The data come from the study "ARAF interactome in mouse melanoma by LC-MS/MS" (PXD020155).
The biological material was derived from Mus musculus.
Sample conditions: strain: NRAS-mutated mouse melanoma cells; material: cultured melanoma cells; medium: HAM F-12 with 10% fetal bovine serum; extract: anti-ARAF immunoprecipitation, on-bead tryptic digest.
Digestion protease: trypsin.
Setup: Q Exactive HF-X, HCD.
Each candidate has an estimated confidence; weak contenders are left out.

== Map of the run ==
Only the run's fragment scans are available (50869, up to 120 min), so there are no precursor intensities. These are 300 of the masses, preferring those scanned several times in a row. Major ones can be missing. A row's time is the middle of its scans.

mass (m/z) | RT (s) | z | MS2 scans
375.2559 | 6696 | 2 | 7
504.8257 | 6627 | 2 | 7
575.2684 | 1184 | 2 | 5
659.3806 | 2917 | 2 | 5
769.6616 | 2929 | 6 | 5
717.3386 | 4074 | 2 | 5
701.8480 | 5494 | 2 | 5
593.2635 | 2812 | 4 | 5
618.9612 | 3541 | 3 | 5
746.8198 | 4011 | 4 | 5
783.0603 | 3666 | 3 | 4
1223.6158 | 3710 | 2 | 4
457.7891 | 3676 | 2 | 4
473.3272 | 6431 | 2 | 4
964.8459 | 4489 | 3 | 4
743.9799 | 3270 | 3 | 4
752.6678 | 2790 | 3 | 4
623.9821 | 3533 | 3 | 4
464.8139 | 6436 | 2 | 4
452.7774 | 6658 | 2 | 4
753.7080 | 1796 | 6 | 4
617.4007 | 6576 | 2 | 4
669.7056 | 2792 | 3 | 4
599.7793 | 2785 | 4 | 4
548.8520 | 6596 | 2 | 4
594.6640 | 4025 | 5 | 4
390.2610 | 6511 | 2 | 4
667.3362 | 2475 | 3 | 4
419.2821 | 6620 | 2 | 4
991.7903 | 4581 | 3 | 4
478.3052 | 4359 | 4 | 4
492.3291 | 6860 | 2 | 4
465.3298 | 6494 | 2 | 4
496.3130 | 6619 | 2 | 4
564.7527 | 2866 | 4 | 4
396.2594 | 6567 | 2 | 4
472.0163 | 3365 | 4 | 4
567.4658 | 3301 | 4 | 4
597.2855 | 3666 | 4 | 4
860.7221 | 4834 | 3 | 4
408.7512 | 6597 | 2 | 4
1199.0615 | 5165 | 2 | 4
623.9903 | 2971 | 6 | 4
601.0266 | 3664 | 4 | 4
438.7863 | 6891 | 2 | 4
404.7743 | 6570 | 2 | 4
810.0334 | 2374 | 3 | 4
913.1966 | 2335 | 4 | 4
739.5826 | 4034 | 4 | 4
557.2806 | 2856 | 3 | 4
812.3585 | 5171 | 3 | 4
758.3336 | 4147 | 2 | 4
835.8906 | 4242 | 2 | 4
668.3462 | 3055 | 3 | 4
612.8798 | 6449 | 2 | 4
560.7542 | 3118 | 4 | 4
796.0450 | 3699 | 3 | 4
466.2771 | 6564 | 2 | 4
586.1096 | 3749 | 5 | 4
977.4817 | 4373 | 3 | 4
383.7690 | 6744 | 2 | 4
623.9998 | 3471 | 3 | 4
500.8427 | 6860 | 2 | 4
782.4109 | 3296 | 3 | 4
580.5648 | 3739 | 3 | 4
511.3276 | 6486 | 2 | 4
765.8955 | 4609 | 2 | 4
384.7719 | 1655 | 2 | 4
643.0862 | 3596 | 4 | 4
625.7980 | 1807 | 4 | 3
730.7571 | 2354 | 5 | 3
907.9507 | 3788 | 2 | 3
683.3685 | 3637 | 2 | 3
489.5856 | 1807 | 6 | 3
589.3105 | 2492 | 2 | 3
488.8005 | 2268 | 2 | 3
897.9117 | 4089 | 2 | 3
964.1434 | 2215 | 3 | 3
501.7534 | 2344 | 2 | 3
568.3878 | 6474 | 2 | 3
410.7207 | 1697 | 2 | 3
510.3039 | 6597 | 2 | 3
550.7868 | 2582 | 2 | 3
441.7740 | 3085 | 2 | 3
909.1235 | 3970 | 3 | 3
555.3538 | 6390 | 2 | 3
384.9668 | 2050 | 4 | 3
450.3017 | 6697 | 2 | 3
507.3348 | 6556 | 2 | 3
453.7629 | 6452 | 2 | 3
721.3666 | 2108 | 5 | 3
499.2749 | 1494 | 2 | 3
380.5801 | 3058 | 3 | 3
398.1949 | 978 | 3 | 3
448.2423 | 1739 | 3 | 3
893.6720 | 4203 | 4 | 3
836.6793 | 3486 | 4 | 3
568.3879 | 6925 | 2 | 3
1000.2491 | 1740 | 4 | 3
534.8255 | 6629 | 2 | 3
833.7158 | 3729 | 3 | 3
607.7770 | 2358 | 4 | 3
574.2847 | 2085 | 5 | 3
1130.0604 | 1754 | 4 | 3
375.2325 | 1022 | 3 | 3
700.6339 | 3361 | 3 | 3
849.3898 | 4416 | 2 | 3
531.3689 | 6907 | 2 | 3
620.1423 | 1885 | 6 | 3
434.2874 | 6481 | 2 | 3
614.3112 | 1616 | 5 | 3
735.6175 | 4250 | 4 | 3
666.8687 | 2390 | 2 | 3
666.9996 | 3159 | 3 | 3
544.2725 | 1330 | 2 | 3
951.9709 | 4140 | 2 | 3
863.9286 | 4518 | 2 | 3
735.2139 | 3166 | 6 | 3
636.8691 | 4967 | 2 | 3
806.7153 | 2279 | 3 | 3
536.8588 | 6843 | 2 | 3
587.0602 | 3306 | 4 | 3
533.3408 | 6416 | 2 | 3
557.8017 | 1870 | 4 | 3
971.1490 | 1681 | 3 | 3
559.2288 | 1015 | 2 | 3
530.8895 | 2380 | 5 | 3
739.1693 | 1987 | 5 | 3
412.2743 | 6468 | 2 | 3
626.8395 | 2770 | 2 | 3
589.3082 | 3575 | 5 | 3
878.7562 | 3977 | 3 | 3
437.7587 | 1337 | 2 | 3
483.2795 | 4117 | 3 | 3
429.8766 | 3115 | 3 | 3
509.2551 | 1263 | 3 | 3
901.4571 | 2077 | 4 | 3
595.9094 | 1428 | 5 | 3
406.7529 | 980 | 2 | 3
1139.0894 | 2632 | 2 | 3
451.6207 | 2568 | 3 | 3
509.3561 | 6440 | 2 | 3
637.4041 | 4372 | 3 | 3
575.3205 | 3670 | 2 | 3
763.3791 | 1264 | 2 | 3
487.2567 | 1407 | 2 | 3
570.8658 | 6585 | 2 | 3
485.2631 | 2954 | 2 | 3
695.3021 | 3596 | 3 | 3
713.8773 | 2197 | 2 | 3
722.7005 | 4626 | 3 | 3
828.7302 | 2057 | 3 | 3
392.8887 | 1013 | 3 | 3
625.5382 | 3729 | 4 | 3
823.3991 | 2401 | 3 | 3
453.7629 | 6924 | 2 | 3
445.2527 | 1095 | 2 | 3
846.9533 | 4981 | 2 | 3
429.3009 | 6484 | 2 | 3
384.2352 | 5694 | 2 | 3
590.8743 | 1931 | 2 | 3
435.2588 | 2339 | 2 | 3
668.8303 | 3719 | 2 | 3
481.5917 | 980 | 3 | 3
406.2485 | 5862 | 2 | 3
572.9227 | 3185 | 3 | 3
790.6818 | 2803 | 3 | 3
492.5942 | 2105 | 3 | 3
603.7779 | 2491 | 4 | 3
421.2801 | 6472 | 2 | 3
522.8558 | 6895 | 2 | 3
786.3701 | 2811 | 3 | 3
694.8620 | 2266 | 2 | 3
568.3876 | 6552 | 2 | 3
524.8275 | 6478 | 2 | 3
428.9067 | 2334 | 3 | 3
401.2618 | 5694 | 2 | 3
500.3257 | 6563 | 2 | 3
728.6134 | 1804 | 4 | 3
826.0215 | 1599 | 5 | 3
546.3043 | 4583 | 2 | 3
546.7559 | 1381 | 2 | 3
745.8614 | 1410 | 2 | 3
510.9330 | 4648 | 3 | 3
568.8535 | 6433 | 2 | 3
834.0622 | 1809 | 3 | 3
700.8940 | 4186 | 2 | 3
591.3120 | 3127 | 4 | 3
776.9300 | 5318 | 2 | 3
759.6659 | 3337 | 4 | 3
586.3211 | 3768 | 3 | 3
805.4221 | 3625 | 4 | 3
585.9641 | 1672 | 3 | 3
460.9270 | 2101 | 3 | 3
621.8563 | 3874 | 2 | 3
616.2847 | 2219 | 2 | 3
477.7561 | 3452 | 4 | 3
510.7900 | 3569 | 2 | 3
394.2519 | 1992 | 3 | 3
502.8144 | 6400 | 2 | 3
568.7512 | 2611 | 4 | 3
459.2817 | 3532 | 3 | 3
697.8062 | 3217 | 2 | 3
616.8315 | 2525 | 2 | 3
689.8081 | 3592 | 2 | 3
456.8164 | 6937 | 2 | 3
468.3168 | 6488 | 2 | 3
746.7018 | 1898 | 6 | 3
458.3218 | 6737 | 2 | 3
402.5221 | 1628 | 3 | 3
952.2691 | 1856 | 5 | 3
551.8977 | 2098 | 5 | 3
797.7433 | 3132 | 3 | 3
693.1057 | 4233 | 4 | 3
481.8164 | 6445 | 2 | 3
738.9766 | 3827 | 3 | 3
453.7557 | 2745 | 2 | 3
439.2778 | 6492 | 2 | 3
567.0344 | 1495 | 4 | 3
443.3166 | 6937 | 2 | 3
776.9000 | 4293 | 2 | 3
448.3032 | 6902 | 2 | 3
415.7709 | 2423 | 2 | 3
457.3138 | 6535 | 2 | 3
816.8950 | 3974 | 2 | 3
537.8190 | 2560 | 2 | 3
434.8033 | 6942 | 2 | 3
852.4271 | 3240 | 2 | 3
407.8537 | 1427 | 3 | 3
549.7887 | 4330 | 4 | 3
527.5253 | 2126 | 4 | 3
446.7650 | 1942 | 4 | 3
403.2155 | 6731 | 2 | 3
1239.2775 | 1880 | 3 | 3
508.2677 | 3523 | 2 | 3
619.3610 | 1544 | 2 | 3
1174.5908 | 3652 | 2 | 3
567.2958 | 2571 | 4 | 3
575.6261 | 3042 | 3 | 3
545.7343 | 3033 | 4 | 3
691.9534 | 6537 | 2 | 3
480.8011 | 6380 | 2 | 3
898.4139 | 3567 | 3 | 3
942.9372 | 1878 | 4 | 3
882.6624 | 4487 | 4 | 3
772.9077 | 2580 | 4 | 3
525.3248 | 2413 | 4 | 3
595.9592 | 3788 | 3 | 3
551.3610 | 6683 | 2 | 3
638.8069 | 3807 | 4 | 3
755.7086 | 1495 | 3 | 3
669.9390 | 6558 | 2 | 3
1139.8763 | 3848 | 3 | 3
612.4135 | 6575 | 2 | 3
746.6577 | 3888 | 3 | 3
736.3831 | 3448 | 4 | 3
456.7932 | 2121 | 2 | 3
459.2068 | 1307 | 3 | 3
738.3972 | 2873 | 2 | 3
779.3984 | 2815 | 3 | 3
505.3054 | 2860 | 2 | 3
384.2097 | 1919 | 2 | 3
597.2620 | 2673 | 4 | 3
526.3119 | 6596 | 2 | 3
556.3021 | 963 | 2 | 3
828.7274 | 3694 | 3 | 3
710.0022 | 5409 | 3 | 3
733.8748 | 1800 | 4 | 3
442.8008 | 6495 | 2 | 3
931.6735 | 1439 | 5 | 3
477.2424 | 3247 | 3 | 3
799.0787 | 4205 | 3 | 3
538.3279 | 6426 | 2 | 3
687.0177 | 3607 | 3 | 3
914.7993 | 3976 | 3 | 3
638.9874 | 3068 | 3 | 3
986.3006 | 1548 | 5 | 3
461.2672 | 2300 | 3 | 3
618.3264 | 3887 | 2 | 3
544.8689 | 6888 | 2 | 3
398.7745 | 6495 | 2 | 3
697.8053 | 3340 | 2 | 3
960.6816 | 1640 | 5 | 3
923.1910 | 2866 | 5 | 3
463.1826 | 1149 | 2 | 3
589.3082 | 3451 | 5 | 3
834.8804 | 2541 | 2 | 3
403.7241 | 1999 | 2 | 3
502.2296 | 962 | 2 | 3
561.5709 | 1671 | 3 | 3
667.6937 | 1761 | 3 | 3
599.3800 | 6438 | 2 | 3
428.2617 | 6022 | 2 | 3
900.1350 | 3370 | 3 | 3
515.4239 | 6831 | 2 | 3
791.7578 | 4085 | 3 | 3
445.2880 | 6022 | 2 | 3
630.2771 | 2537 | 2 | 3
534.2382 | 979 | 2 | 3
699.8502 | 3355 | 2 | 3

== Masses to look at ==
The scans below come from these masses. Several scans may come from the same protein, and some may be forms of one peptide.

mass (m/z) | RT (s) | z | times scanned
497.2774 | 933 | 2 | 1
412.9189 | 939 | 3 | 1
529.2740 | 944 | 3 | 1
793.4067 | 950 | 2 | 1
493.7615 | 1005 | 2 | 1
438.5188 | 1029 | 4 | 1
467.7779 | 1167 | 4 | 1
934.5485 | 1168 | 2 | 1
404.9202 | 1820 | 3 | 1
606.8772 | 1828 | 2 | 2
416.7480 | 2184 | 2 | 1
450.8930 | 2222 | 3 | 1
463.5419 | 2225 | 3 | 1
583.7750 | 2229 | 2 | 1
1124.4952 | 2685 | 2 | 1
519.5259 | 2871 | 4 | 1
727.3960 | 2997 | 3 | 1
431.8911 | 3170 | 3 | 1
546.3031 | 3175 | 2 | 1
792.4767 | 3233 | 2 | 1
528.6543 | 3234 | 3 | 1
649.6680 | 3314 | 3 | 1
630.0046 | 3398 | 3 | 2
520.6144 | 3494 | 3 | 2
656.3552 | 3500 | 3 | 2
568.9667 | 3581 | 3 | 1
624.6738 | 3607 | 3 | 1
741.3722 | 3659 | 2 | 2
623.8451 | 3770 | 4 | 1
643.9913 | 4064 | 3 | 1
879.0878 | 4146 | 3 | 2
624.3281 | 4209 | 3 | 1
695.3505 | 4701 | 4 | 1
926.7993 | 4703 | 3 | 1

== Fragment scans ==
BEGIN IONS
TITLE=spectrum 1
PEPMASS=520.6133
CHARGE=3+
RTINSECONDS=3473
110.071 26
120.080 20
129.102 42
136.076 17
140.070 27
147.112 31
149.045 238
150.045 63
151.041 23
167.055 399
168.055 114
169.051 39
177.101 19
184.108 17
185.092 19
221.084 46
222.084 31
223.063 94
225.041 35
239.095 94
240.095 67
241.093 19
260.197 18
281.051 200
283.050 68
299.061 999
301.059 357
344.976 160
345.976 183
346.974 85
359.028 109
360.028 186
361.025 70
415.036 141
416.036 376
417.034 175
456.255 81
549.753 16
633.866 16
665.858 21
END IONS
Labelled peaks:
  147.112 y1
  260.197 y2
  665.858 y12²⁺
  129.102 y1-H2O
  633.866 y12-CH4SO²⁺
  549.753 b10-H2O²⁺
  110.071 immonium H
  136.076 immonium Y
Match: QTPM(ox)YAHSIAALLK [0.60]; or something unlisted [0.40]
Protein: HECT domain E3 ubiquitin protein ligase 4 (Hectd4, E9Q2E4), if the peptide is right

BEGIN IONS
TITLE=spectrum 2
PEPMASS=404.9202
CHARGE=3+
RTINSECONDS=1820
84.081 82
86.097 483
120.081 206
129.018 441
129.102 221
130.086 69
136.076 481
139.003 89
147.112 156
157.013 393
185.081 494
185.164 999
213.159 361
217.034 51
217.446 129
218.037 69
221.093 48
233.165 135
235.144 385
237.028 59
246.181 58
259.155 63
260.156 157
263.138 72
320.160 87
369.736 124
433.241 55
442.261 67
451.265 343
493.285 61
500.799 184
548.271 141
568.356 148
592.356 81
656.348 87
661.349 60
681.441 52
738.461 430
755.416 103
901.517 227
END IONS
Labelled peaks:
  147.112 y1
  246.181 y2
  568.356 y5
  681.441 y6
  738.461 y7
  369.736 y7²⁺
  901.517 y8
  451.265 y8²⁺
  500.799 y9²⁺
  213.159 b2
  129.102 y1-H2O
  130.086 y1-NH3
  185.164 a2
  221.093 int YG
  235.144 int VY-CO
  263.138 int VY
  320.160 int VYG
  433.241 int LVYG
  84.081 immonium K-NH3
  86.097 immonium L/I
  136.076 immonium Y
Match: VLVYGLGHKVK [0.99]
Protein: HECT domain E3 ubiquitin protein ligase 4 (Hectd4, E9Q2E4)

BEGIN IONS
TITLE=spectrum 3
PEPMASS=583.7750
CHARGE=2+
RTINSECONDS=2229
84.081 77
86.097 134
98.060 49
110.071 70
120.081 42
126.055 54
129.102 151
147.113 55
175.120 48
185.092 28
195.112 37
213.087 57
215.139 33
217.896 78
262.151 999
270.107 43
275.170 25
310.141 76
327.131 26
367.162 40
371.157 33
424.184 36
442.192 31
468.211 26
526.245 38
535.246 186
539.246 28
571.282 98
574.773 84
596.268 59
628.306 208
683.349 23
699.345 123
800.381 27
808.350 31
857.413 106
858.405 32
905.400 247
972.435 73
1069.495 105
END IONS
Labelled peaks:
  175.120 y1
  262.151 y2
  571.282 y5
  628.306 y6
  699.345 y7
  800.381 y8
  857.413 y9
  972.435 y10
  1069.495 y11
  535.246 y11²⁺
  195.112 b2
  310.141 b3
  367.162 b4
  468.211 b5
  539.246 b6
  596.268 b7
  905.400 b10
  526.245 y11-H2O²⁺
  574.773 prec-H2O²⁺
  185.092 int PD-CO
  213.087 int PD
  270.107 int PDG
  371.157 int PDGT
  442.192 int PDGTA
Match: PPDGTAGPPDSR [0.99]
Protein: HECT domain E3 ubiquitin protein ligase 4 (Hectd4, E9Q2E4)

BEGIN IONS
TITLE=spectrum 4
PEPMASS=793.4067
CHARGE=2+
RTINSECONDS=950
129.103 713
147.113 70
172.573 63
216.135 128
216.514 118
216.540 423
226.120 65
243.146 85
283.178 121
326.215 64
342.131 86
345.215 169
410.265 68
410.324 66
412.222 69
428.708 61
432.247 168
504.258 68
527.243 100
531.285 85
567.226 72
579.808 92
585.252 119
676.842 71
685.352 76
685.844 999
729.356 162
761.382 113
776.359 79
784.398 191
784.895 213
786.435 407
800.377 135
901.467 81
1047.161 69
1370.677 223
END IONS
Labelled peaks:
  147.113 y1
  345.215 y3
  432.247 y4
  786.435 y7
  901.467 y8
  579.808 y10²⁺
  1370.677 y12
  685.844 y12²⁺
  216.135 b2
  685.352 b6
  800.377 b7
  129.103 y1-H2O
  676.842 y12-H2O²⁺
  784.398 prec-H2O²⁺
  784.895 prec-NH3²⁺
  342.131 int PDE
  585.252 int PDEKD
Match: SKPDEKDPEKSPTK [0.99]
Protein: HECT domain E3 ubiquitin protein ligase 4 (Hectd4, E9Q2E4)

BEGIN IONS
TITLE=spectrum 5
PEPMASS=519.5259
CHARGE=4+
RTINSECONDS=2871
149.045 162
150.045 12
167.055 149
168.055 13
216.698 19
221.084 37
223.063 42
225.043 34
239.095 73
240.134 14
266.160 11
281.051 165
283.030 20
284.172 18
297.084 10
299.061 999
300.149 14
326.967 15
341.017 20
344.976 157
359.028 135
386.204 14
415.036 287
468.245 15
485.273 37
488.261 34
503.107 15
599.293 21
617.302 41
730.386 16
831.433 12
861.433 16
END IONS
Labelled peaks:
  284.172 y2
  488.261 y4
  617.302 y5
  730.386 y6
  831.433 y7
  386.204 b3
  485.273 b4
  266.160 y2-H2O
  599.293 y5-H2O
  300.149 y5-H2O²⁺
  240.134 b2-NH3
  468.245 b4-NH3
Match: KQEVPEEKYLTLEGFHK [0.90]
Protein: HECT domain E3 ubiquitin protein ligase 4 (Hectd4, E9Q2E4)

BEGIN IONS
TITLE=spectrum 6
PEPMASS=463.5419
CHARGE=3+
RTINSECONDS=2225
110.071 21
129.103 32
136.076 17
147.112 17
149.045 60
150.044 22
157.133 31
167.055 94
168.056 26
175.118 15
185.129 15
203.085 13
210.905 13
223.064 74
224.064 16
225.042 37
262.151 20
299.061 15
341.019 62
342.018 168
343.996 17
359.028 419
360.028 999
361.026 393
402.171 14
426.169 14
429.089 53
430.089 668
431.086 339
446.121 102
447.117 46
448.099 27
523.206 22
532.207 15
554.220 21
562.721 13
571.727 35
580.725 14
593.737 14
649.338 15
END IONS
Labelled peaks:
  175.118 y1
  262.151 y2
  554.220 y11²⁺
  402.171 y12³⁺
  185.129 b2
  532.207 b5
  593.737 y12-H2O²⁺
  157.133 a2
Match: IAPPDGTAGPPDSR, carrying a calcium ion in place of two protons (+37.947 Da) at an undetermined site [0.40]; or something unlisted [0.60]
Protein: HECT domain E3 ubiquitin protein ligase 4 (Hectd4, E9Q2E4), if the peptide is right

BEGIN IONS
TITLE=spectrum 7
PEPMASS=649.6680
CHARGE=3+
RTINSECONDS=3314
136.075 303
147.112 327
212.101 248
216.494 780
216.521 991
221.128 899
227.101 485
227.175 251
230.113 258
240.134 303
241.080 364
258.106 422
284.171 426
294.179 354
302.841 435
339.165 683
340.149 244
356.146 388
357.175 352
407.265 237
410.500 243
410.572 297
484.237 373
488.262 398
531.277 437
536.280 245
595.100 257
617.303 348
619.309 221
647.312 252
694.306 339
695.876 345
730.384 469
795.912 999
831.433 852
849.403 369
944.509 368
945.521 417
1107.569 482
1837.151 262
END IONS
Against scan 5, the neutral mass is about 128.09 Da lighter. Shared peaks include that scan's y2, y4, y5, y6 and y7. Shifted by that mass: that scan's b3 to 258.106 (b2 here), b4 to 357.175 (b3 here).
Labelled peaks:
  147.112 y1
  284.171 y2
  488.262 y4
  617.303 y5
  730.384 y6
  831.433 y7
  944.509 y8
  1107.569 y9
  795.912 y13²⁺
  258.106 b2
  357.175 b3
  241.080 b2-NH3
  339.165 b3-H2O
  340.149 b3-NH3
  694.306 b6-H2O
  230.113 a2
  227.101 int PE
  356.146 int PEE
  484.237 int PEEK
  136.075 immonium Y
Match: QEVPEEKYLTLEGFHK [0.99]
Protein: HECT domain E3 ubiquitin protein ligase 4 (Hectd4, E9Q2E4)

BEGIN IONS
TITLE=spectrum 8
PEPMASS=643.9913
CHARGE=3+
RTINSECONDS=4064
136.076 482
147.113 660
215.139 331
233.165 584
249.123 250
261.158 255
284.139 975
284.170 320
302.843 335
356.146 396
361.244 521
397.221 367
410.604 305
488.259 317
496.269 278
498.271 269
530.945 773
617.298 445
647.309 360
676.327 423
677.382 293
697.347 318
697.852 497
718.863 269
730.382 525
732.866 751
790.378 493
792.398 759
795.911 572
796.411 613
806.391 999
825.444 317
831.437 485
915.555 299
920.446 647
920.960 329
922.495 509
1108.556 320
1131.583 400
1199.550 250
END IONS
Compared with scan 7, the neutral mass is about 17.03 Da lighter. The peaks in common include that scan's y1, y2, y4, y5, y6, y7 and y13²⁺.
Labelled peaks:
  147.113 y1
  284.170 y2
  488.259 y4
  617.298 y5
  730.382 y6
  831.437 y7
  795.911 y13²⁺
  356.146 int PEE
  136.076 immonium Y
  796.411 y13²⁺ 13C
Match: (pyro)-QEVPEEKYLTLEGFHK [0.90]
Protein: HECT domain E3 ubiquitin protein ligase 4 (Hectd4, E9Q2E4)

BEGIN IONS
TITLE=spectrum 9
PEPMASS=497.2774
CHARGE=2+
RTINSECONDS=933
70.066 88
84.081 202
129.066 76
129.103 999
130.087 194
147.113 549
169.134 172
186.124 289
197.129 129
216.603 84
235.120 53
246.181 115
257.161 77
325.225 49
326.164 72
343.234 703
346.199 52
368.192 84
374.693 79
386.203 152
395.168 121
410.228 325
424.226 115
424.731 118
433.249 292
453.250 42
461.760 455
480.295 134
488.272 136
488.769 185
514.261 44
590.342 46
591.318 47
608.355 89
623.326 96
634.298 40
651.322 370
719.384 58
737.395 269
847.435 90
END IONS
Labelled peaks:
  147.113 y1
  246.181 y2
  343.234 y3
  480.295 y4
  608.355 y5
  737.395 y6
  433.249 y7²⁺
  461.760 y8²⁺
  129.066 b2
  257.161 b3
  386.203 b4
  514.261 b5
  651.322 b6
  326.164 b6²⁺
  374.693 b7²⁺
  424.226 b8²⁺
  129.103 y1-H2O
  130.087 y1-NH3
  325.225 y3-H2O
  719.384 y6-H2O
  424.731 y7-NH3²⁺
  453.250 y8-NH3²⁺
  368.192 b4-H2O
  634.298 b6-NH3
  623.326 a6
  488.272 prec-H2O²⁺
  488.769 prec-NH3²⁺
  169.134 int PV-CO
  186.124 int GK
  197.129 int PV
  235.120 int HP
  395.168 int EQH
  70.066 immonium P
  84.081 immonium K-NH3
Match: AGKEQHPVK [0.99]
Protein: HECT domain E3 ubiquitin protein ligase 4 (Hectd4, E9Q2E4)

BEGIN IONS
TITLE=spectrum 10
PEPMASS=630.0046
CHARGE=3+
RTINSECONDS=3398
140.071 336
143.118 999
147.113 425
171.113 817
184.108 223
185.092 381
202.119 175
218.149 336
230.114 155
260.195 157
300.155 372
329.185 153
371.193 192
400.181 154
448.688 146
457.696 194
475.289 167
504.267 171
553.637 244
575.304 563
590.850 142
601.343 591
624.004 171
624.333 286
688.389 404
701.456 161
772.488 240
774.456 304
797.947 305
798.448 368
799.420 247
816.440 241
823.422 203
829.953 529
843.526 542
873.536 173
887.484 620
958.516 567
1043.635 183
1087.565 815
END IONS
Labelled peaks:
  147.113 y1
  218.149 y2
  475.289 y4
  701.456 y6
  772.488 y7
  843.526 y8
  1043.635 y10
  590.850 y11²⁺
  829.953 y15²⁺
  553.637 y15³⁺
  230.114 b2
  329.185 y3-H2O
  797.947 y15-CH4SO²⁺
  457.696 b8-H2O²⁺
  202.119 a2
  624.004 prec-H2O³⁺
  624.333 prec-NH3³⁺
  798.448 y15-CH4SO²⁺ 13C
Match: QTPM(ox)YAHSIAALLKEAK [0.99]
Protein: HECT domain E3 ubiquitin protein ligase 4 (Hectd4, E9Q2E4)

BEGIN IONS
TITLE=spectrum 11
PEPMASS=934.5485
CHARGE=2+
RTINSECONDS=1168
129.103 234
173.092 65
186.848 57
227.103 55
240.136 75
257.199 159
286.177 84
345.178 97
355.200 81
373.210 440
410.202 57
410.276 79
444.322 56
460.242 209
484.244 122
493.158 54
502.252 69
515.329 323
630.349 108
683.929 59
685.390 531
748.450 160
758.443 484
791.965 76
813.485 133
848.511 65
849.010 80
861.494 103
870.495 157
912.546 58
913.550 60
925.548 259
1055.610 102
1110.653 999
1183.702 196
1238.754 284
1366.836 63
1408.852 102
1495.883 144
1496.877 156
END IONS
Labelled peaks:
  460.242 y4
  685.390 y6
  813.485 y7
  912.546 y8
  1110.653 y10
  1238.754 y11
  1366.836 y12
  683.929 y12²⁺
  791.965 y14²⁺
  848.511 y15²⁺
  173.092 b2
  286.177 b3
  373.210 b4
  502.252 b5
  630.349 b6
  758.443 b7
  1055.610 b10
  1183.702 b11
  1408.852 b13
  1495.883 b14
  748.450 b14²⁺
  861.494 b16²⁺
  129.103 y1-H2O
  355.200 b4-H2O
  484.244 b5-H2O
  925.548 prec-H2O²⁺
  227.103 int PE
  257.199 int KK
  345.178 int SEK
  849.010 y15²⁺ 13C
  913.550 y8 13C
  1496.877 b14 13C
Match: TALSEKKPTVKPKSPEK [0.99]
Protein: HECT domain E3 ubiquitin protein ligase 4 (Hectd4, E9Q2E4)

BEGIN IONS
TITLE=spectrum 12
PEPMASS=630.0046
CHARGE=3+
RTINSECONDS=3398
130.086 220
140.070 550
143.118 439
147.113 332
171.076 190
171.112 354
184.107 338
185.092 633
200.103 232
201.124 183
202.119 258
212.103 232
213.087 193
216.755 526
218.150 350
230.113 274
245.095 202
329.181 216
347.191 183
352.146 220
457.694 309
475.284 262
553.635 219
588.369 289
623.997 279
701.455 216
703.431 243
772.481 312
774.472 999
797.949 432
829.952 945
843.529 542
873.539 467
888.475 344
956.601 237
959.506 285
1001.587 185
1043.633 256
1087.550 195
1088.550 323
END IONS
The same precursor as scan 10 and at about the same time. The peaks in common include that scan's y2, y4, y6, y7, y8, y10, y15²⁺ and y15³⁺.
Labelled peaks:
  147.113 y1
  218.150 y2
  347.191 y3
  475.284 y4
  588.369 y5
  701.455 y6
  772.481 y7
  843.529 y8
  956.601 y9
  1043.633 y10
  829.952 y15²⁺
  553.635 y15³⁺
  230.113 b2
  130.086 y1-NH3
  201.124 y2-NH3
  329.181 y3-H2O
  797.949 y15-CH4SO²⁺
  212.103 b2-H2O
  213.087 b2-NH3
  457.694 b8-H2O²⁺
  202.119 a2
  623.997 prec-H2O³⁺
  245.095 int PM(ox)
Match: QTPM(ox)YAHSIAALLKEAK [0.99]
Protein: HECT domain E3 ubiquitin protein ligase 4 (Hectd4, E9Q2E4)

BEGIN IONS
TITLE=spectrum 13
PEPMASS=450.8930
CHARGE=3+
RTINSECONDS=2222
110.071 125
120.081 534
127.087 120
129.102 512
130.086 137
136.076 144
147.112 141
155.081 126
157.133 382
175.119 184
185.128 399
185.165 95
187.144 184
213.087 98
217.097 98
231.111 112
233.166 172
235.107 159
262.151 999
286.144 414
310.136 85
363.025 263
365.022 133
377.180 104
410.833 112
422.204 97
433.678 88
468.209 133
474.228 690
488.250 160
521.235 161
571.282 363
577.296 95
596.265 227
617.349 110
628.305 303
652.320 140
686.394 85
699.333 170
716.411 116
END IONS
Compared with scan 3, the neutral mass is about 184.12 Da heavier. Shared peaks include scan 3's y1, y2, y5, y6 and y7. Moved by the same mass: scan 3's b5 to 652.320 (b7 here).
Labelled peaks:
  175.119 y1
  262.151 y2
  377.180 y3
  474.228 y4
  571.282 y5
  286.144 y5²⁺
  628.305 y6
  699.333 y7
  185.128 b2
  652.320 b7
  157.133 a2
  127.087 int GP-CO
  155.081 int GP
  213.087 int PD
  468.209 int PPDGT
Match: IAPPDGTAGPPDSR [0.99]
Protein: HECT domain E3 ubiquitin protein ligase 4 (Hectd4, E9Q2E4)

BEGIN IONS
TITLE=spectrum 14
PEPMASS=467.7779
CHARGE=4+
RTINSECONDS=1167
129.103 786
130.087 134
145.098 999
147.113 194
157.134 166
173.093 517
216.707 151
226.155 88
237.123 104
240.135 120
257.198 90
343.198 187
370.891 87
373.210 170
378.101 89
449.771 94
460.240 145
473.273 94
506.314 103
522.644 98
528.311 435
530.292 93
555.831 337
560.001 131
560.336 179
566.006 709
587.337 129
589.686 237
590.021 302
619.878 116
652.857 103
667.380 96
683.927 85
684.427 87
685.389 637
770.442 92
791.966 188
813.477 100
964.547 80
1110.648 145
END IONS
The same neutral mass as scan 11, at another charge and at about the same time. Recurring here: scan 11's b2, b4, y4, y6, y7, y10, y12²⁺ and y14²⁺.
Labelled peaks:
  147.113 y1
  460.240 y4
  685.389 y6
  343.198 y6²⁺
  813.477 y7
  1110.648 y10
  555.831 y10²⁺
  370.891 y10³⁺
  619.878 y11²⁺
  683.927 y12²⁺
  791.966 y14²⁺
  566.006 y15³⁺
  589.686 y16³⁺
  173.093 b2
  373.210 b4
  528.311 b10²⁺
  129.103 y1-H2O
  130.087 y1-NH3
  667.380 y6-H2O
  145.098 a2
  226.155 int KP
  257.198 int KK
  473.273 int SEKK
  590.021 y16³⁺ 13C
  684.427 y12²⁺ 13C
Match: TALSEKKPTVKPKSPEK [0.99]
Protein: HECT domain E3 ubiquitin protein ligase 4 (Hectd4, E9Q2E4)

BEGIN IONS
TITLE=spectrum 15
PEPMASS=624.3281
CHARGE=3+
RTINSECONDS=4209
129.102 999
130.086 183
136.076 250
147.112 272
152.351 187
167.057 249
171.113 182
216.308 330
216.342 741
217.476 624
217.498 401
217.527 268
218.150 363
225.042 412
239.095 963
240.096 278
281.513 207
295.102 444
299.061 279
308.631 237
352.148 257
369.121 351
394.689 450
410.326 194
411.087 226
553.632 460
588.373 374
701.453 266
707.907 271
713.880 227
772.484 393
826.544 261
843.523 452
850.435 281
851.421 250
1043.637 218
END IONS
Against scan 10, the neutral mass is about 17.03 Da lighter. The peaks in common include that scan's y1, y2, y6, y7, y8, y10 and y15³⁺.
Labelled peaks:
  147.112 y1
  218.150 y2
  588.373 y5
  701.453 y6
  772.484 y7
  843.523 y8
  1043.637 y10
  707.907 y13²⁺
  553.632 y15³⁺
  129.102 y1-H2O
  130.086 y1-NH3
  136.076 immonium Y
Match: (pyro)-QTPM(ox)YAHSIAALLKEAK [0.99]
Protein: HECT domain E3 ubiquitin protein ligase 4 (Hectd4, E9Q2E4)

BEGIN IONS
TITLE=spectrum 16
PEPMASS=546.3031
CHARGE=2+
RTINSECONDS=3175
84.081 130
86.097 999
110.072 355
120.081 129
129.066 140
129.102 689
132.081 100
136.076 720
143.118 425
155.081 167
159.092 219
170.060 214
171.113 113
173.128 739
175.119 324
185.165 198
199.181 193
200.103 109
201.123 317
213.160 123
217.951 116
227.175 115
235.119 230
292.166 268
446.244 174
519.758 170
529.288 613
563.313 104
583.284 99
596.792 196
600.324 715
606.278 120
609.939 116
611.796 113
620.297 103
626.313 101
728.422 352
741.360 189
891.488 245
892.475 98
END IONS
Labelled peaks:
  175.119 y1
  529.288 y4
  600.324 y5
  728.422 y6
  891.488 y7
  446.244 y7²⁺
  201.123 b2
  563.313 b5
  173.128 a2
  292.166 int YK
  84.081 immonium K-NH3
  86.097 immonium L/I
  136.076 immonium Y
  159.092 immonium W
Match: SLYKAPWAR [0.99]
Protein: HECT domain E3 ubiquitin protein ligase 4 (Hectd4, E9Q2E4)

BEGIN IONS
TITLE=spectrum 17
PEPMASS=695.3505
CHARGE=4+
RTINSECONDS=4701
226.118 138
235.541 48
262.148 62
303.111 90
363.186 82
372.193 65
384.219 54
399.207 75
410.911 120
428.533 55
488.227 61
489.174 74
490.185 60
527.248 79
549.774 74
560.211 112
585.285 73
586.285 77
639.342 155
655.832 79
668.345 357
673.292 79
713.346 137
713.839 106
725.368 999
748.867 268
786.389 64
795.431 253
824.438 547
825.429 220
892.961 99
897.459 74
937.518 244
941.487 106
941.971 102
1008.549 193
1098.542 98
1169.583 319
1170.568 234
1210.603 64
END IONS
Labelled peaks:
  262.148 y2
  399.207 y3
  668.345 y6
  725.368 y7
  363.186 y7²⁺
  824.438 y8
  937.518 y9
  1008.549 y10
  655.832 y13²⁺
  713.346 y14²⁺
  748.867 y15²⁺
  941.971 y19²⁺
  639.342 b6
  795.431 b8
  1098.542 b11
  549.774 b11²⁺
  1169.583 b12
  585.285 b12²⁺
  1210.603 y25-H2O²⁺
  226.118 b2-H2O
  303.111 int ACQ
Match: KDPQGLGVTSDAIADACQALVGPTAHSR [0.99]
Protein: HECT domain E3 ubiquitin protein ligase 4 (Hectd4, E9Q2E4)

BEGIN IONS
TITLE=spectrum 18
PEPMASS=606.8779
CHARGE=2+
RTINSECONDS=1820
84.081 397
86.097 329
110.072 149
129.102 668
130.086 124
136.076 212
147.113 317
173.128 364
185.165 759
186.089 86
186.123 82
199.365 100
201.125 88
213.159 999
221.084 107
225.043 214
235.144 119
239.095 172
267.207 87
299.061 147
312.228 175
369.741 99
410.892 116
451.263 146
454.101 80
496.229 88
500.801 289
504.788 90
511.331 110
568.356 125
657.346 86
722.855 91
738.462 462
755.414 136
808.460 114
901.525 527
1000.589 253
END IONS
The same neutral mass as scan 2, at another charge and at about the same time. Shared peaks include that scan's b2, y1, y5, y7, y8, y8²⁺ and y9²⁺.
Labelled peaks:
  147.113 y1
  511.331 y4
  568.356 y5
  738.462 y7
  901.525 y8
  451.263 y8²⁺
  1000.589 y9
  500.801 y9²⁺
  213.159 b2
  312.228 b3
  129.102 y1-H2O
  130.086 y1-NH3
  185.165 a2
  84.081 immonium K-NH3
  86.097 immonium L/I
  110.072 immonium H
  136.076 immonium Y
Match: VLVYGLGHKVK [0.99]
Protein: HECT domain E3 ubiquitin protein ligase 4 (Hectd4, E9Q2E4)

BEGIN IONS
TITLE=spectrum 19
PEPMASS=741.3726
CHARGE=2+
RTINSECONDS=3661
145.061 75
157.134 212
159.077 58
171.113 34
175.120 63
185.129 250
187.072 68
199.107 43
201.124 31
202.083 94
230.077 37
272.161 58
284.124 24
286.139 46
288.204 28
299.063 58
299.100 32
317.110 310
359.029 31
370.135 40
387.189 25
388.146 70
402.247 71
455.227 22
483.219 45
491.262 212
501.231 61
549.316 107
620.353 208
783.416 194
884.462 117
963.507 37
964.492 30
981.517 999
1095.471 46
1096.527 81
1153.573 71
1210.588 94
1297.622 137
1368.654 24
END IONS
Labelled peaks:
  175.120 y1
  288.204 y2
  402.247 y3
  549.316 y4
  620.353 y5
  783.416 y6
  884.462 y7
  981.517 y8
  491.262 y8²⁺
  1153.573 y10
  1210.588 y11
  1297.622 y12
  1368.654 y13
  185.129 b2
  272.161 b3
  501.231 b6
  963.507 y8-H2O
  964.492 y8-NH3
  483.219 b6-H2O
  157.134 a2
  145.061 int SG
  159.077 int AS
  171.113 int PT-CO
  199.107 int PT
  202.083 int SGG
  230.077 int GGD
  317.110 int SGGD
Match: LASGGDPTYAFNIR [0.99]
Protein: HECT domain E3 ubiquitin protein ligase 4 (Hectd4, E9Q2E4)

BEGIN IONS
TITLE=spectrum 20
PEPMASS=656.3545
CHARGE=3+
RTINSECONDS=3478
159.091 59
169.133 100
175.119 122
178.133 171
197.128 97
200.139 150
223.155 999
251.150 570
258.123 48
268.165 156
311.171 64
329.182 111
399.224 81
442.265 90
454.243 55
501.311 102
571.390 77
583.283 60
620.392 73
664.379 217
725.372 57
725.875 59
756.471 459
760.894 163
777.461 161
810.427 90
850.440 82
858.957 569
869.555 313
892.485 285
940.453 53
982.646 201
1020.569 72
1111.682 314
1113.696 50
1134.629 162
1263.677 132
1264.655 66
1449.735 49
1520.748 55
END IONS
Labelled peaks:
  175.119 y1
  501.311 y5
  664.379 y6
  777.461 y7
  892.485 y8
  1020.569 y9
  1134.629 y10
  1263.677 y11
  1449.735 y12
  725.372 y12²⁺
  760.894 y13²⁺
  810.427 y14²⁺
  858.957 y15²⁺
  251.150 b2
  850.440 y15-NH3²⁺
  1520.748 b13-NH3
  223.155 a2
  169.133 int PV-CO
  197.128 int PV
  258.123 int AW
  268.165 int PVA
  454.243 int PVAW
  583.283 int PVAWE
  159.091 immonium W
  725.875 y12²⁺ 13C
Match: HIPVAWENKDIYAAAIR [0.99]
Protein: HECT domain E3 ubiquitin protein ligase 4 (Hectd4, E9Q2E4)
Another precursor seems to contribute: AKELLGQGLLLR/2 at m/z 655.91, with b2 200.139, b3 329.182, b4 442.265, y5 571.390, y7 756.471, y8 869.555, y10 1111.682

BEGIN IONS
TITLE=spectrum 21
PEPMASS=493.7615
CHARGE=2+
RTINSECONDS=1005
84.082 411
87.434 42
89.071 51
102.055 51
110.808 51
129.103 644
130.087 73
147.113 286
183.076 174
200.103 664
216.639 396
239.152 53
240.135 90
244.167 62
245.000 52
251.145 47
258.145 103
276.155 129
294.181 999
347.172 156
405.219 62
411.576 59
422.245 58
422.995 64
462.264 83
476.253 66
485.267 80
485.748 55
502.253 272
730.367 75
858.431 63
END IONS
Labelled peaks:
  147.113 y1
  276.155 y2
  502.253 y4
  730.367 y6
  858.431 y7
  485.267 b4
  129.103 y1-H2O
  130.087 y1-NH3
  258.145 y2-H2O
  239.152 b2-H2O
  240.135 b2-NH3
  84.082 immonium K-NH3
  102.055 immonium E
Match: KQEVPEEK [0.99]
Protein: HECT domain E3 ubiquitin protein ligase 4 (Hectd4, E9Q2E4)

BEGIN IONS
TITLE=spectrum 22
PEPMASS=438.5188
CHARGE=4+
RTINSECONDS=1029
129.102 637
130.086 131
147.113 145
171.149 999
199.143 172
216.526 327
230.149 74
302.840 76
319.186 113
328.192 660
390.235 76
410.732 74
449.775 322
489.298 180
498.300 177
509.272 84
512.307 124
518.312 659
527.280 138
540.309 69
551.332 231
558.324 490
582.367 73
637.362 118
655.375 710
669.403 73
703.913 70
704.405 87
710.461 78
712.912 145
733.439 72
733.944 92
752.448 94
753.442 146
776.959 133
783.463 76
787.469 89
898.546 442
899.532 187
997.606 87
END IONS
Labelled peaks:
  147.113 y1
  390.235 y3
  558.324 y5
  655.375 y6
  328.192 y6²⁺
  783.463 y7
  733.439 y13²⁺
  489.298 y13³⁺
  776.959 y14²⁺
  518.312 y14³⁺
  551.332 y15³⁺
  199.143 b2
  129.102 y1-H2O
  130.086 y1-NH3
  540.309 y5-H2O
  637.362 y6-H2O
  319.186 y6-H2O²⁺
  171.149 a2
  230.149 int TK
  509.272 int PPAKD
  733.944 y13²⁺ 13C
Match: VVSTKRPVTKPPAKDK [0.99]
Protein: HECT domain E3 ubiquitin protein ligase 4 (Hectd4, E9Q2E4)

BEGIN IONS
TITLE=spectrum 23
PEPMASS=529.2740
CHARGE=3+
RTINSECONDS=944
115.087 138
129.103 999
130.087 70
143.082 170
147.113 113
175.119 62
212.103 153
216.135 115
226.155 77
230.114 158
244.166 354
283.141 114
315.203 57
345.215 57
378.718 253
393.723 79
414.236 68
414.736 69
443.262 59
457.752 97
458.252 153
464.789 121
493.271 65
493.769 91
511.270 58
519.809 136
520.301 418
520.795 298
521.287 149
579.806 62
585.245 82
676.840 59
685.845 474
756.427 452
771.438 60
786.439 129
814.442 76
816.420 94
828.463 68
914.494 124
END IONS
The same neutral mass as scan 4, in a different charge state and at about the same time. Shared peaks include scan 4's b2, y1, y3, y7, y10²⁺ and y12²⁺.
Labelled peaks:
  147.113 y1
  345.215 y3
  786.439 y7
  393.723 y7²⁺
  579.806 y10²⁺
  685.845 y12²⁺
  216.135 b2
  129.103 y1-H2O
  130.087 y1-NH3
  414.236 y4-H2O
  676.840 y12-H2O²⁺
Match: SKPDEKDPEKSPTK [0.85]; or something unlisted [0.15]
Protein: HECT domain E3 ubiquitin protein ligase 4 (Hectd4, E9Q2E4)

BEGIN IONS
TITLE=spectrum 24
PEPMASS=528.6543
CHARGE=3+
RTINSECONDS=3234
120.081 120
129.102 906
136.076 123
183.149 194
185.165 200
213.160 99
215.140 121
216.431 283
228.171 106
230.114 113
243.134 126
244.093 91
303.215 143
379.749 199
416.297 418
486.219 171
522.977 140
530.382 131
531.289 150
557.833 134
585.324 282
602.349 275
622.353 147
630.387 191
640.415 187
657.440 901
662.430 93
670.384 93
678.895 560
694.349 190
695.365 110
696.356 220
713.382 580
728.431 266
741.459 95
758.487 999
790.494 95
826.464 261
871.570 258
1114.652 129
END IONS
Labelled peaks:
  303.215 y2
  416.297 y3
  657.440 y5
  758.487 y6
  379.749 y6²⁺
  871.570 y7
  1114.652 y9
  557.833 y9²⁺
  622.353 y10²⁺
  678.895 y11²⁺
  728.431 y12²⁺
  228.171 b2
  585.324 b5
  713.382 b6
  826.464 b7
  129.102 y1-H2O
  640.415 y5-NH3
  741.459 y6-NH3
  670.384 y11-NH3²⁺
  695.365 b6-H2O
  696.356 b6-NH3
  522.977 prec-NH3³⁺
  185.165 int VL-CO
  213.160 int VL
  215.140 int LT
  230.114 int TQ
  243.134 int LE
  244.093 int DQ
  486.219 int LEDQ
Match: KVLEDQLTQILRK [0.99]
Protein: HECT domain E3 ubiquitin protein ligase 4 (Hectd4, E9Q2E4)

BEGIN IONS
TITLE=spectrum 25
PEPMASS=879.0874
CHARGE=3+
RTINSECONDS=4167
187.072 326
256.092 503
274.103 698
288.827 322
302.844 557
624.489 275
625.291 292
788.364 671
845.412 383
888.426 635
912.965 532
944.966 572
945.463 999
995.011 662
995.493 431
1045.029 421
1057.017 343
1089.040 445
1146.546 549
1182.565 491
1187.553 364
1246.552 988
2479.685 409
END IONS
Labelled peaks:
  1246.552 y9
  788.364 y13²⁺
  888.426 y15²⁺
  944.966 y16²⁺
  1045.029 y18²⁺
  274.103 b3
  1182.565 y9-CH4SO
  912.965 y16-CH4SO²⁺
  256.092 b3-H2O
  945.463 y16²⁺ 13C
Match: ASDADSTVLSIGGSKPEDM(ox)LWFHR [0.90]
Protein: HECT domain E3 ubiquitin protein ligase 4 (Hectd4, E9Q2E4)

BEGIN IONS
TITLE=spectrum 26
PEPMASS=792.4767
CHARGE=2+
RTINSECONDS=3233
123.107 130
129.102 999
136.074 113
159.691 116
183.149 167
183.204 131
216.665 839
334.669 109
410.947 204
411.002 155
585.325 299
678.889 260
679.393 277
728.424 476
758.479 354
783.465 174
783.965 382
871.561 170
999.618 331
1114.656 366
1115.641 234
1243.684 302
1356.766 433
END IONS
Same neutral mass as scan 24, at another charge and at about the same time. Recurring here: scan 24's b5, y6, y7, y9, y11²⁺ and y12²⁺.
Labelled peaks:
  758.479 y6
  871.561 y7
  999.618 y8
  1114.656 y9
  1243.684 y10
  1356.766 y11
  678.889 y11²⁺
  728.424 y12²⁺
  585.325 b5
  129.102 y1-H2O
  783.465 prec-H2O²⁺
  679.393 y11²⁺ 13C
Match: KVLEDQLTQILRK [0.99]
Protein: HECT domain E3 ubiquitin protein ligase 4 (Hectd4, E9Q2E4)

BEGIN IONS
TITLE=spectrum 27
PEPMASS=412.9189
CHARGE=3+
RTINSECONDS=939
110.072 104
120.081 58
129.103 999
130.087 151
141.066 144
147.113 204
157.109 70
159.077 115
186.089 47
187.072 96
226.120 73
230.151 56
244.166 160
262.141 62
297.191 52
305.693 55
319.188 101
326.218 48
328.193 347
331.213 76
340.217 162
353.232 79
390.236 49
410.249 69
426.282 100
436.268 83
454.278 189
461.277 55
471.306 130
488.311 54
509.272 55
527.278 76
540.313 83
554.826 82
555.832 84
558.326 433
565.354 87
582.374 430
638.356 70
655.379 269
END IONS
Relative to scan 22, the neutral mass is about 514.31 Da lighter. The peaks in common include scan 22's y1, y3, y5, y6 and y6²⁺.
Labelled peaks:
  147.113 y1
  262.141 y2
  390.236 y3
  461.277 y4
  558.326 y5
  655.379 y6
  328.193 y6²⁺
  353.232 b3
  454.278 b4
  582.374 b5
  340.217 b6²⁺
  488.311 b9²⁺
  129.103 y1-H2O
  130.087 y1-NH3
  540.313 y5-H2O
  638.356 y6-NH3
  319.188 y6-H2O²⁺
  436.268 b4-H2O
  331.213 b6-H2O²⁺
  426.282 a4
  230.151 int TK
  297.191 int PAK
  509.272 int PPAKD
Match: RPVTKPPAKDK [0.99]
Protein: HECT domain E3 ubiquitin protein ligase 4 (Hectd4, E9Q2E4)

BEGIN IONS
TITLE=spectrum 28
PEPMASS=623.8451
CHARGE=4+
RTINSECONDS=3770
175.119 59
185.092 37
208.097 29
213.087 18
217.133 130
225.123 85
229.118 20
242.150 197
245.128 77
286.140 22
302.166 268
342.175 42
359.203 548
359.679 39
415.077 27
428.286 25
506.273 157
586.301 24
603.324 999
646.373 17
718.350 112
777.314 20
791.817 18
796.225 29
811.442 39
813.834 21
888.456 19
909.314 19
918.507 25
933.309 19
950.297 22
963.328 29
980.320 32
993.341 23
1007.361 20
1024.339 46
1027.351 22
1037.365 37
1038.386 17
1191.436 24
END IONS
Labelled peaks:
  175.119 y1
  646.373 y10²⁺
  811.442 y13²⁺
  918.507 y15²⁺
Match: TATNGLVTLDNTNLQIHRELLR [0.60]; or something unlisted [0.40]
Protein: HECT domain E3 ubiquitin protein ligase 4 (Hectd4, E9Q2E4), if the peptide is right

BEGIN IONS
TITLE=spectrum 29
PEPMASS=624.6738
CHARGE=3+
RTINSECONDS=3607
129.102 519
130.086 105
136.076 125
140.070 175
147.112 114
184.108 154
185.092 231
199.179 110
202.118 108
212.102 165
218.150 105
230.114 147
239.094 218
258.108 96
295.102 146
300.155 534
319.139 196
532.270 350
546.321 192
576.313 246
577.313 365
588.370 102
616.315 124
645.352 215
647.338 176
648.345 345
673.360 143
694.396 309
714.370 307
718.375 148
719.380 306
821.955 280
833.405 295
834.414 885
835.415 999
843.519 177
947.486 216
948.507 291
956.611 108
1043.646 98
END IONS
Against scan 10, this peptide measures about 15.99 Da lighter. Recurring here: that scan's b2, y1, y2, y8 and y10. Moved by the same mass, divided by the ion's charge: scan 10's y15²⁺ to 821.955.
Labelled peaks:
  147.112 y1
  218.150 y2
  588.370 y5
  843.519 y8
  956.611 y9
  1043.646 y10
  821.955 y15²⁺
  230.114 b2
  129.102 y1-H2O
  130.086 y1-NH3
  212.102 b2-H2O
  202.118 a2
  136.076 immonium Y
Match: QTPMYAHSIAALLKEAK [0.90]
Protein: HECT domain E3 ubiquitin protein ligase 4 (Hectd4, E9Q2E4)

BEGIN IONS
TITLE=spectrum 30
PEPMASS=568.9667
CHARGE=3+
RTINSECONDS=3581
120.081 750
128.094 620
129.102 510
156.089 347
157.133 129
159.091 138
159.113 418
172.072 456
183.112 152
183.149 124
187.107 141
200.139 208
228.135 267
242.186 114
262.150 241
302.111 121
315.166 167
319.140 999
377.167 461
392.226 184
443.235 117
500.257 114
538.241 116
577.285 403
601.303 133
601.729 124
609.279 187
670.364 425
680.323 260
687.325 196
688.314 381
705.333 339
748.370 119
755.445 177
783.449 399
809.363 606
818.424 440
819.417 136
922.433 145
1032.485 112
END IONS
Labelled peaks:
  538.241 y4
  609.279 y5
  680.323 y6
  809.363 y7
  922.433 y8
  443.235 b4
  670.364 b6
  783.449 b7
  392.226 b7²⁺
  755.445 a7
Match: RTGQLNLIEAACYPR [0.99]
Protein: HECT domain E3 ubiquitin protein ligase 4 (Hectd4, E9Q2E4)

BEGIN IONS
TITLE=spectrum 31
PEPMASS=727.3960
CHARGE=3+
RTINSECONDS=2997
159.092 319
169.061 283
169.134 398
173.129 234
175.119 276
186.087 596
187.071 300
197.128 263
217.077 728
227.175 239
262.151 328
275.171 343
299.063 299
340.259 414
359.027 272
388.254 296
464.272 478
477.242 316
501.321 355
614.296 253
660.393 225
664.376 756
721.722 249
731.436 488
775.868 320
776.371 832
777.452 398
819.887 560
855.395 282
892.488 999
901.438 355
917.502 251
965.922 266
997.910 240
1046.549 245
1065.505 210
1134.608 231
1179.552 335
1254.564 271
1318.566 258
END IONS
Compared with scan 20, the neutral mass is about 213.12 Da heavier. The peaks in common include scan 20's y1, y5, y6, y7, y8 and y10. Shifted by that mass: that scan's b2 to 464.272 (b4 here).
Labelled peaks:
  175.119 y1
  501.321 y5
  664.376 y6
  777.452 y7
  892.488 y8
  1134.608 y10
  464.272 b4
  660.393 b6
  731.436 b7
  917.502 b8
  1046.549 b9
  721.722 prec-NH3³⁺
  159.092 immonium W
Match: GRHIPVAWENKDIYAAAIR [0.99]
Protein: HECT domain E3 ubiquitin protein ligase 4 (Hectd4, E9Q2E4)

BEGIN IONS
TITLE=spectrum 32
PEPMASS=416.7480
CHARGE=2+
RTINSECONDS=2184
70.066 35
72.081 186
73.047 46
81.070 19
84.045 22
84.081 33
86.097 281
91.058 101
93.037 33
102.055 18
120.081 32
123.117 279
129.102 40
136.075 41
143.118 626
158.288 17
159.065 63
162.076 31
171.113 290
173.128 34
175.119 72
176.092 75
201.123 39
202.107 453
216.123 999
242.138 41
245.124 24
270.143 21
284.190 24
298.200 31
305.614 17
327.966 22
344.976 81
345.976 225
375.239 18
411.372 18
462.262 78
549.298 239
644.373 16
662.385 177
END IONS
Labelled peaks:
  175.119 y1
  375.239 y3
  462.262 y4
  549.298 y5
  662.385 y6
  171.113 b2
  245.124 y2-NH3
  644.373 y6-H2O
  143.118 a2
  173.128 int LS-CO
  201.123 int LS
  72.081 immonium V
  86.097 immonium L/I
Match: AVLSSLSR [0.99]
Protein: HECT domain E3 ubiquitin protein ligase 4 (Hectd4, E9Q2E4)

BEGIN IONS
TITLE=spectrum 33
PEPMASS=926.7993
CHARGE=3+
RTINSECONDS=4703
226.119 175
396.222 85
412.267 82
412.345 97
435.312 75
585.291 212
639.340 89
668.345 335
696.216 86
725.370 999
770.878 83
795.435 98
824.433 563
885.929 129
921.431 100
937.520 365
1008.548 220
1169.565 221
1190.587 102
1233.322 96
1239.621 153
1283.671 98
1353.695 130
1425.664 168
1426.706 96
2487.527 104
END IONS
The same neutral mass as scan 17, in a different charge state and at about the same time. Recurring here: that scan's b8, b12, b12²⁺, y6, y7, y8, y9 and y10.
Labelled peaks:
  668.345 y6
  725.370 y7
  824.433 y8
  937.520 y9
  1008.548 y10
  1239.621 y12
  1425.664 y14
  639.340 b6
  795.435 b8
  1169.565 b12
  585.291 b12²⁺
  1353.695 b14
  885.929 b18²⁺
  921.431 b19²⁺
  1190.587 b25²⁺
  226.119 b2-H2O
  396.222 int PQGL
Match: KDPQGLGVTSDAIADACQALVGPTAHSR [0.90]
Protein: HECT domain E3 ubiquitin protein ligase 4 (Hectd4, E9Q2E4)

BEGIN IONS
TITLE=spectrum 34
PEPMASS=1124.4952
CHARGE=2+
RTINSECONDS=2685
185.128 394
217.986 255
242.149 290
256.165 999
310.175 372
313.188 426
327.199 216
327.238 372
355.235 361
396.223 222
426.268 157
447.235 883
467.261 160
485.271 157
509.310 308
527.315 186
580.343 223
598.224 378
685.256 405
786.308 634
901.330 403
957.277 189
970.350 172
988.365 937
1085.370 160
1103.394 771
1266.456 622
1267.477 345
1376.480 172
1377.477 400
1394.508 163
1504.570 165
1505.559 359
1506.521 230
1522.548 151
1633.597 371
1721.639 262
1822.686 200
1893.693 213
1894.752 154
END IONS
Labelled peaks:
  310.175 y2
  447.235 y3
  598.224 y4
  685.256 y5
  786.308 y6
  901.330 y7
  988.365 y8
  1103.394 y9
  1266.456 y10
  1394.508 y11
  1522.548 y12
  1721.639 y14
  1822.686 y15
  185.128 b2
  256.165 b3
  355.235 b4
  426.268 b5
  527.315 b6
  970.350 y8-H2O
  1085.370 y9-H2O
  1376.480 y11-H2O
  1377.477 y11-NH3
  1504.570 y12-H2O
  1505.559 y12-NH3
  1633.597 y13-NH3
  509.310 b6-H2O
  580.343 b7-H2O
  327.238 a4
  242.149 int AAV
  313.188 int AAVA
Match: IAAVATAQQQYDSDTSC(triox)HYK [0.90]
Protein: HECT domain E3 ubiquitin protein ligase 4 (Hectd4, E9Q2E4)

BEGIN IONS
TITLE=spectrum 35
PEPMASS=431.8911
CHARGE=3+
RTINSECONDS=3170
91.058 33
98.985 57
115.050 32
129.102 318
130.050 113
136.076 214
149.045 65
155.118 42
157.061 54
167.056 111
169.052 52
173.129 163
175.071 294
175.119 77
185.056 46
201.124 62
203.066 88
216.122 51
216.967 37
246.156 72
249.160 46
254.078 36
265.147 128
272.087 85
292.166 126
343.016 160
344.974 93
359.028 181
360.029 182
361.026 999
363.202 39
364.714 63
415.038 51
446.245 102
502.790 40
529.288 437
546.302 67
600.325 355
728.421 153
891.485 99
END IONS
Compared with scan 16, the neutral mass is about 202.06 Da heavier. Shared peaks include that scan's y1, y4, y5, y6, y7 and y7²⁺.
Labelled peaks:
  175.119 y1
  246.156 y2
  529.288 y4
  265.147 y4²⁺
  600.325 y5
  728.421 y6
  364.714 y6²⁺
  891.485 y7
  446.245 y7²⁺
  502.790 y8²⁺
  546.302 y9²⁺
  203.066 b2
  185.056 b2-H2O
  272.087 b3-H2O
  175.071 a2
  173.129 int SL-CO
  201.124 int SL
  292.166 int YK
  363.202 int YKA
  136.076 immonium Y
Match: DSSLYKAPWAR [0.99]
Protein: HECT domain E3 ubiquitin protein ligase 4 (Hectd4, E9Q2E4)

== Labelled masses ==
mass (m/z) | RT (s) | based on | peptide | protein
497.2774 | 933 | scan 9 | AGKEQHPVK | Hectd4
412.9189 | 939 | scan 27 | RPVTKPPAKDK | Hectd4
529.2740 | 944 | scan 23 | SKPDEKDPEKSPTK | Hectd4
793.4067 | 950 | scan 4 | SKPDEKDPEKSPTK | Hectd4
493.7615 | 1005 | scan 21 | KQEVPEEK | Hectd4
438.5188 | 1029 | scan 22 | VVSTKRPVTKPPAKDK | Hectd4
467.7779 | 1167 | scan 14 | TALSEKKPTVKPKSPEK | Hectd4
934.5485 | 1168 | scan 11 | TALSEKKPTVKPKSPEK | Hectd4
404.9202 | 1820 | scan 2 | VLVYGLGHKVK | Hectd4
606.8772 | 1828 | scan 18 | VLVYGLGHKVK | Hectd4
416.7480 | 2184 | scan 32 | AVLSSLSR | Hectd4
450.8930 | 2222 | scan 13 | IAPPDGTAGPPDSR | Hectd4
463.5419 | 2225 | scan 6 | IAPPDGTAGPPDSR and a calcium ion in place of two protons (+37.947 Da), position not fixed by the fragments (only a guess) | Hectd4, if the peptide is right
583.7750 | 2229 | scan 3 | PPDGTAGPPDSR | Hectd4
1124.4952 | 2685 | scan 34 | IAAVATAQQQYDSDTSC(triox)HYK | Hectd4
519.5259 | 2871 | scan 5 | KQEVPEEKYLTLEGFHK | Hectd4
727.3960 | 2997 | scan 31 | GRHIPVAWENKDIYAAAIR | Hectd4
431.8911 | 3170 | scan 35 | DSSLYKAPWAR | Hectd4
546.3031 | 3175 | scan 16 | SLYKAPWAR | Hectd4
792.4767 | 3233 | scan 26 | KVLEDQLTQILRK | Hectd4
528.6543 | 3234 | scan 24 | KVLEDQLTQILRK | Hectd4
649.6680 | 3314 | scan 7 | QEVPEEKYLTLEGFHK | Hectd4
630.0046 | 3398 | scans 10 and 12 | QTPM(ox)YAHSIAALLKEAK | Hectd4
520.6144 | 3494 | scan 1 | QTPM(ox)YAHSIAALLK (uncertain) | Hectd4, if the peptide is right
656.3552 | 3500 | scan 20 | HIPVAWENKDIYAAAIR | Hectd4
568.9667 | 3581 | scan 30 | RTGQLNLIEAACYPR | Hectd4
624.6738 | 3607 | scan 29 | QTPMYAHSIAALLKEAK | Hectd4
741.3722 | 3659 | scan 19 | LASGGDPTYAFNIR | Hectd4
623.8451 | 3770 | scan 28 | TATNGLVTLDNTNLQIHRELLR (uncertain) | Hectd4, if the peptide is right
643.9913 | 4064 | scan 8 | (pyro)-QEVPEEKYLTLEGFHK | Hectd4
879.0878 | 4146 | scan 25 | ASDADSTVLSIGGSKPEDM(ox)LWFHR | Hectd4
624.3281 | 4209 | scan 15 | (pyro)-QTPM(ox)YAHSIAALLKEAK | Hectd4
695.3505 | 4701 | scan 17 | KDPQGLGVTSDAIADACQALVGPTAHSR | Hectd4
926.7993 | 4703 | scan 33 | KDPQGLGVTSDAIADACQALVGPTAHSR | Hectd4

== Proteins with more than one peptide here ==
- Scans 2, 3, 4, 5, 7, 8, 9, 10, 11, 12, 13, 14, 15, 16, 17, 18, 19, 20, 21, 22, 23, 24, 25, 26, 27, 29, 30, 31, 32, 33, 34 and 35: 23 peptides of HECT domain E3 ubiquitin protein ligase 4 (Hectd4, E9Q2E4). These scans cover residues 2615-2634, 3030-3066, 3334-3357, 3371-3398, 3730-3742, 3758-3838, 3962-3978, 4048-4061, 4228-4246 and 4366-4379 of its 4418 residues. Scans 1, 6 and 28 may belong here too.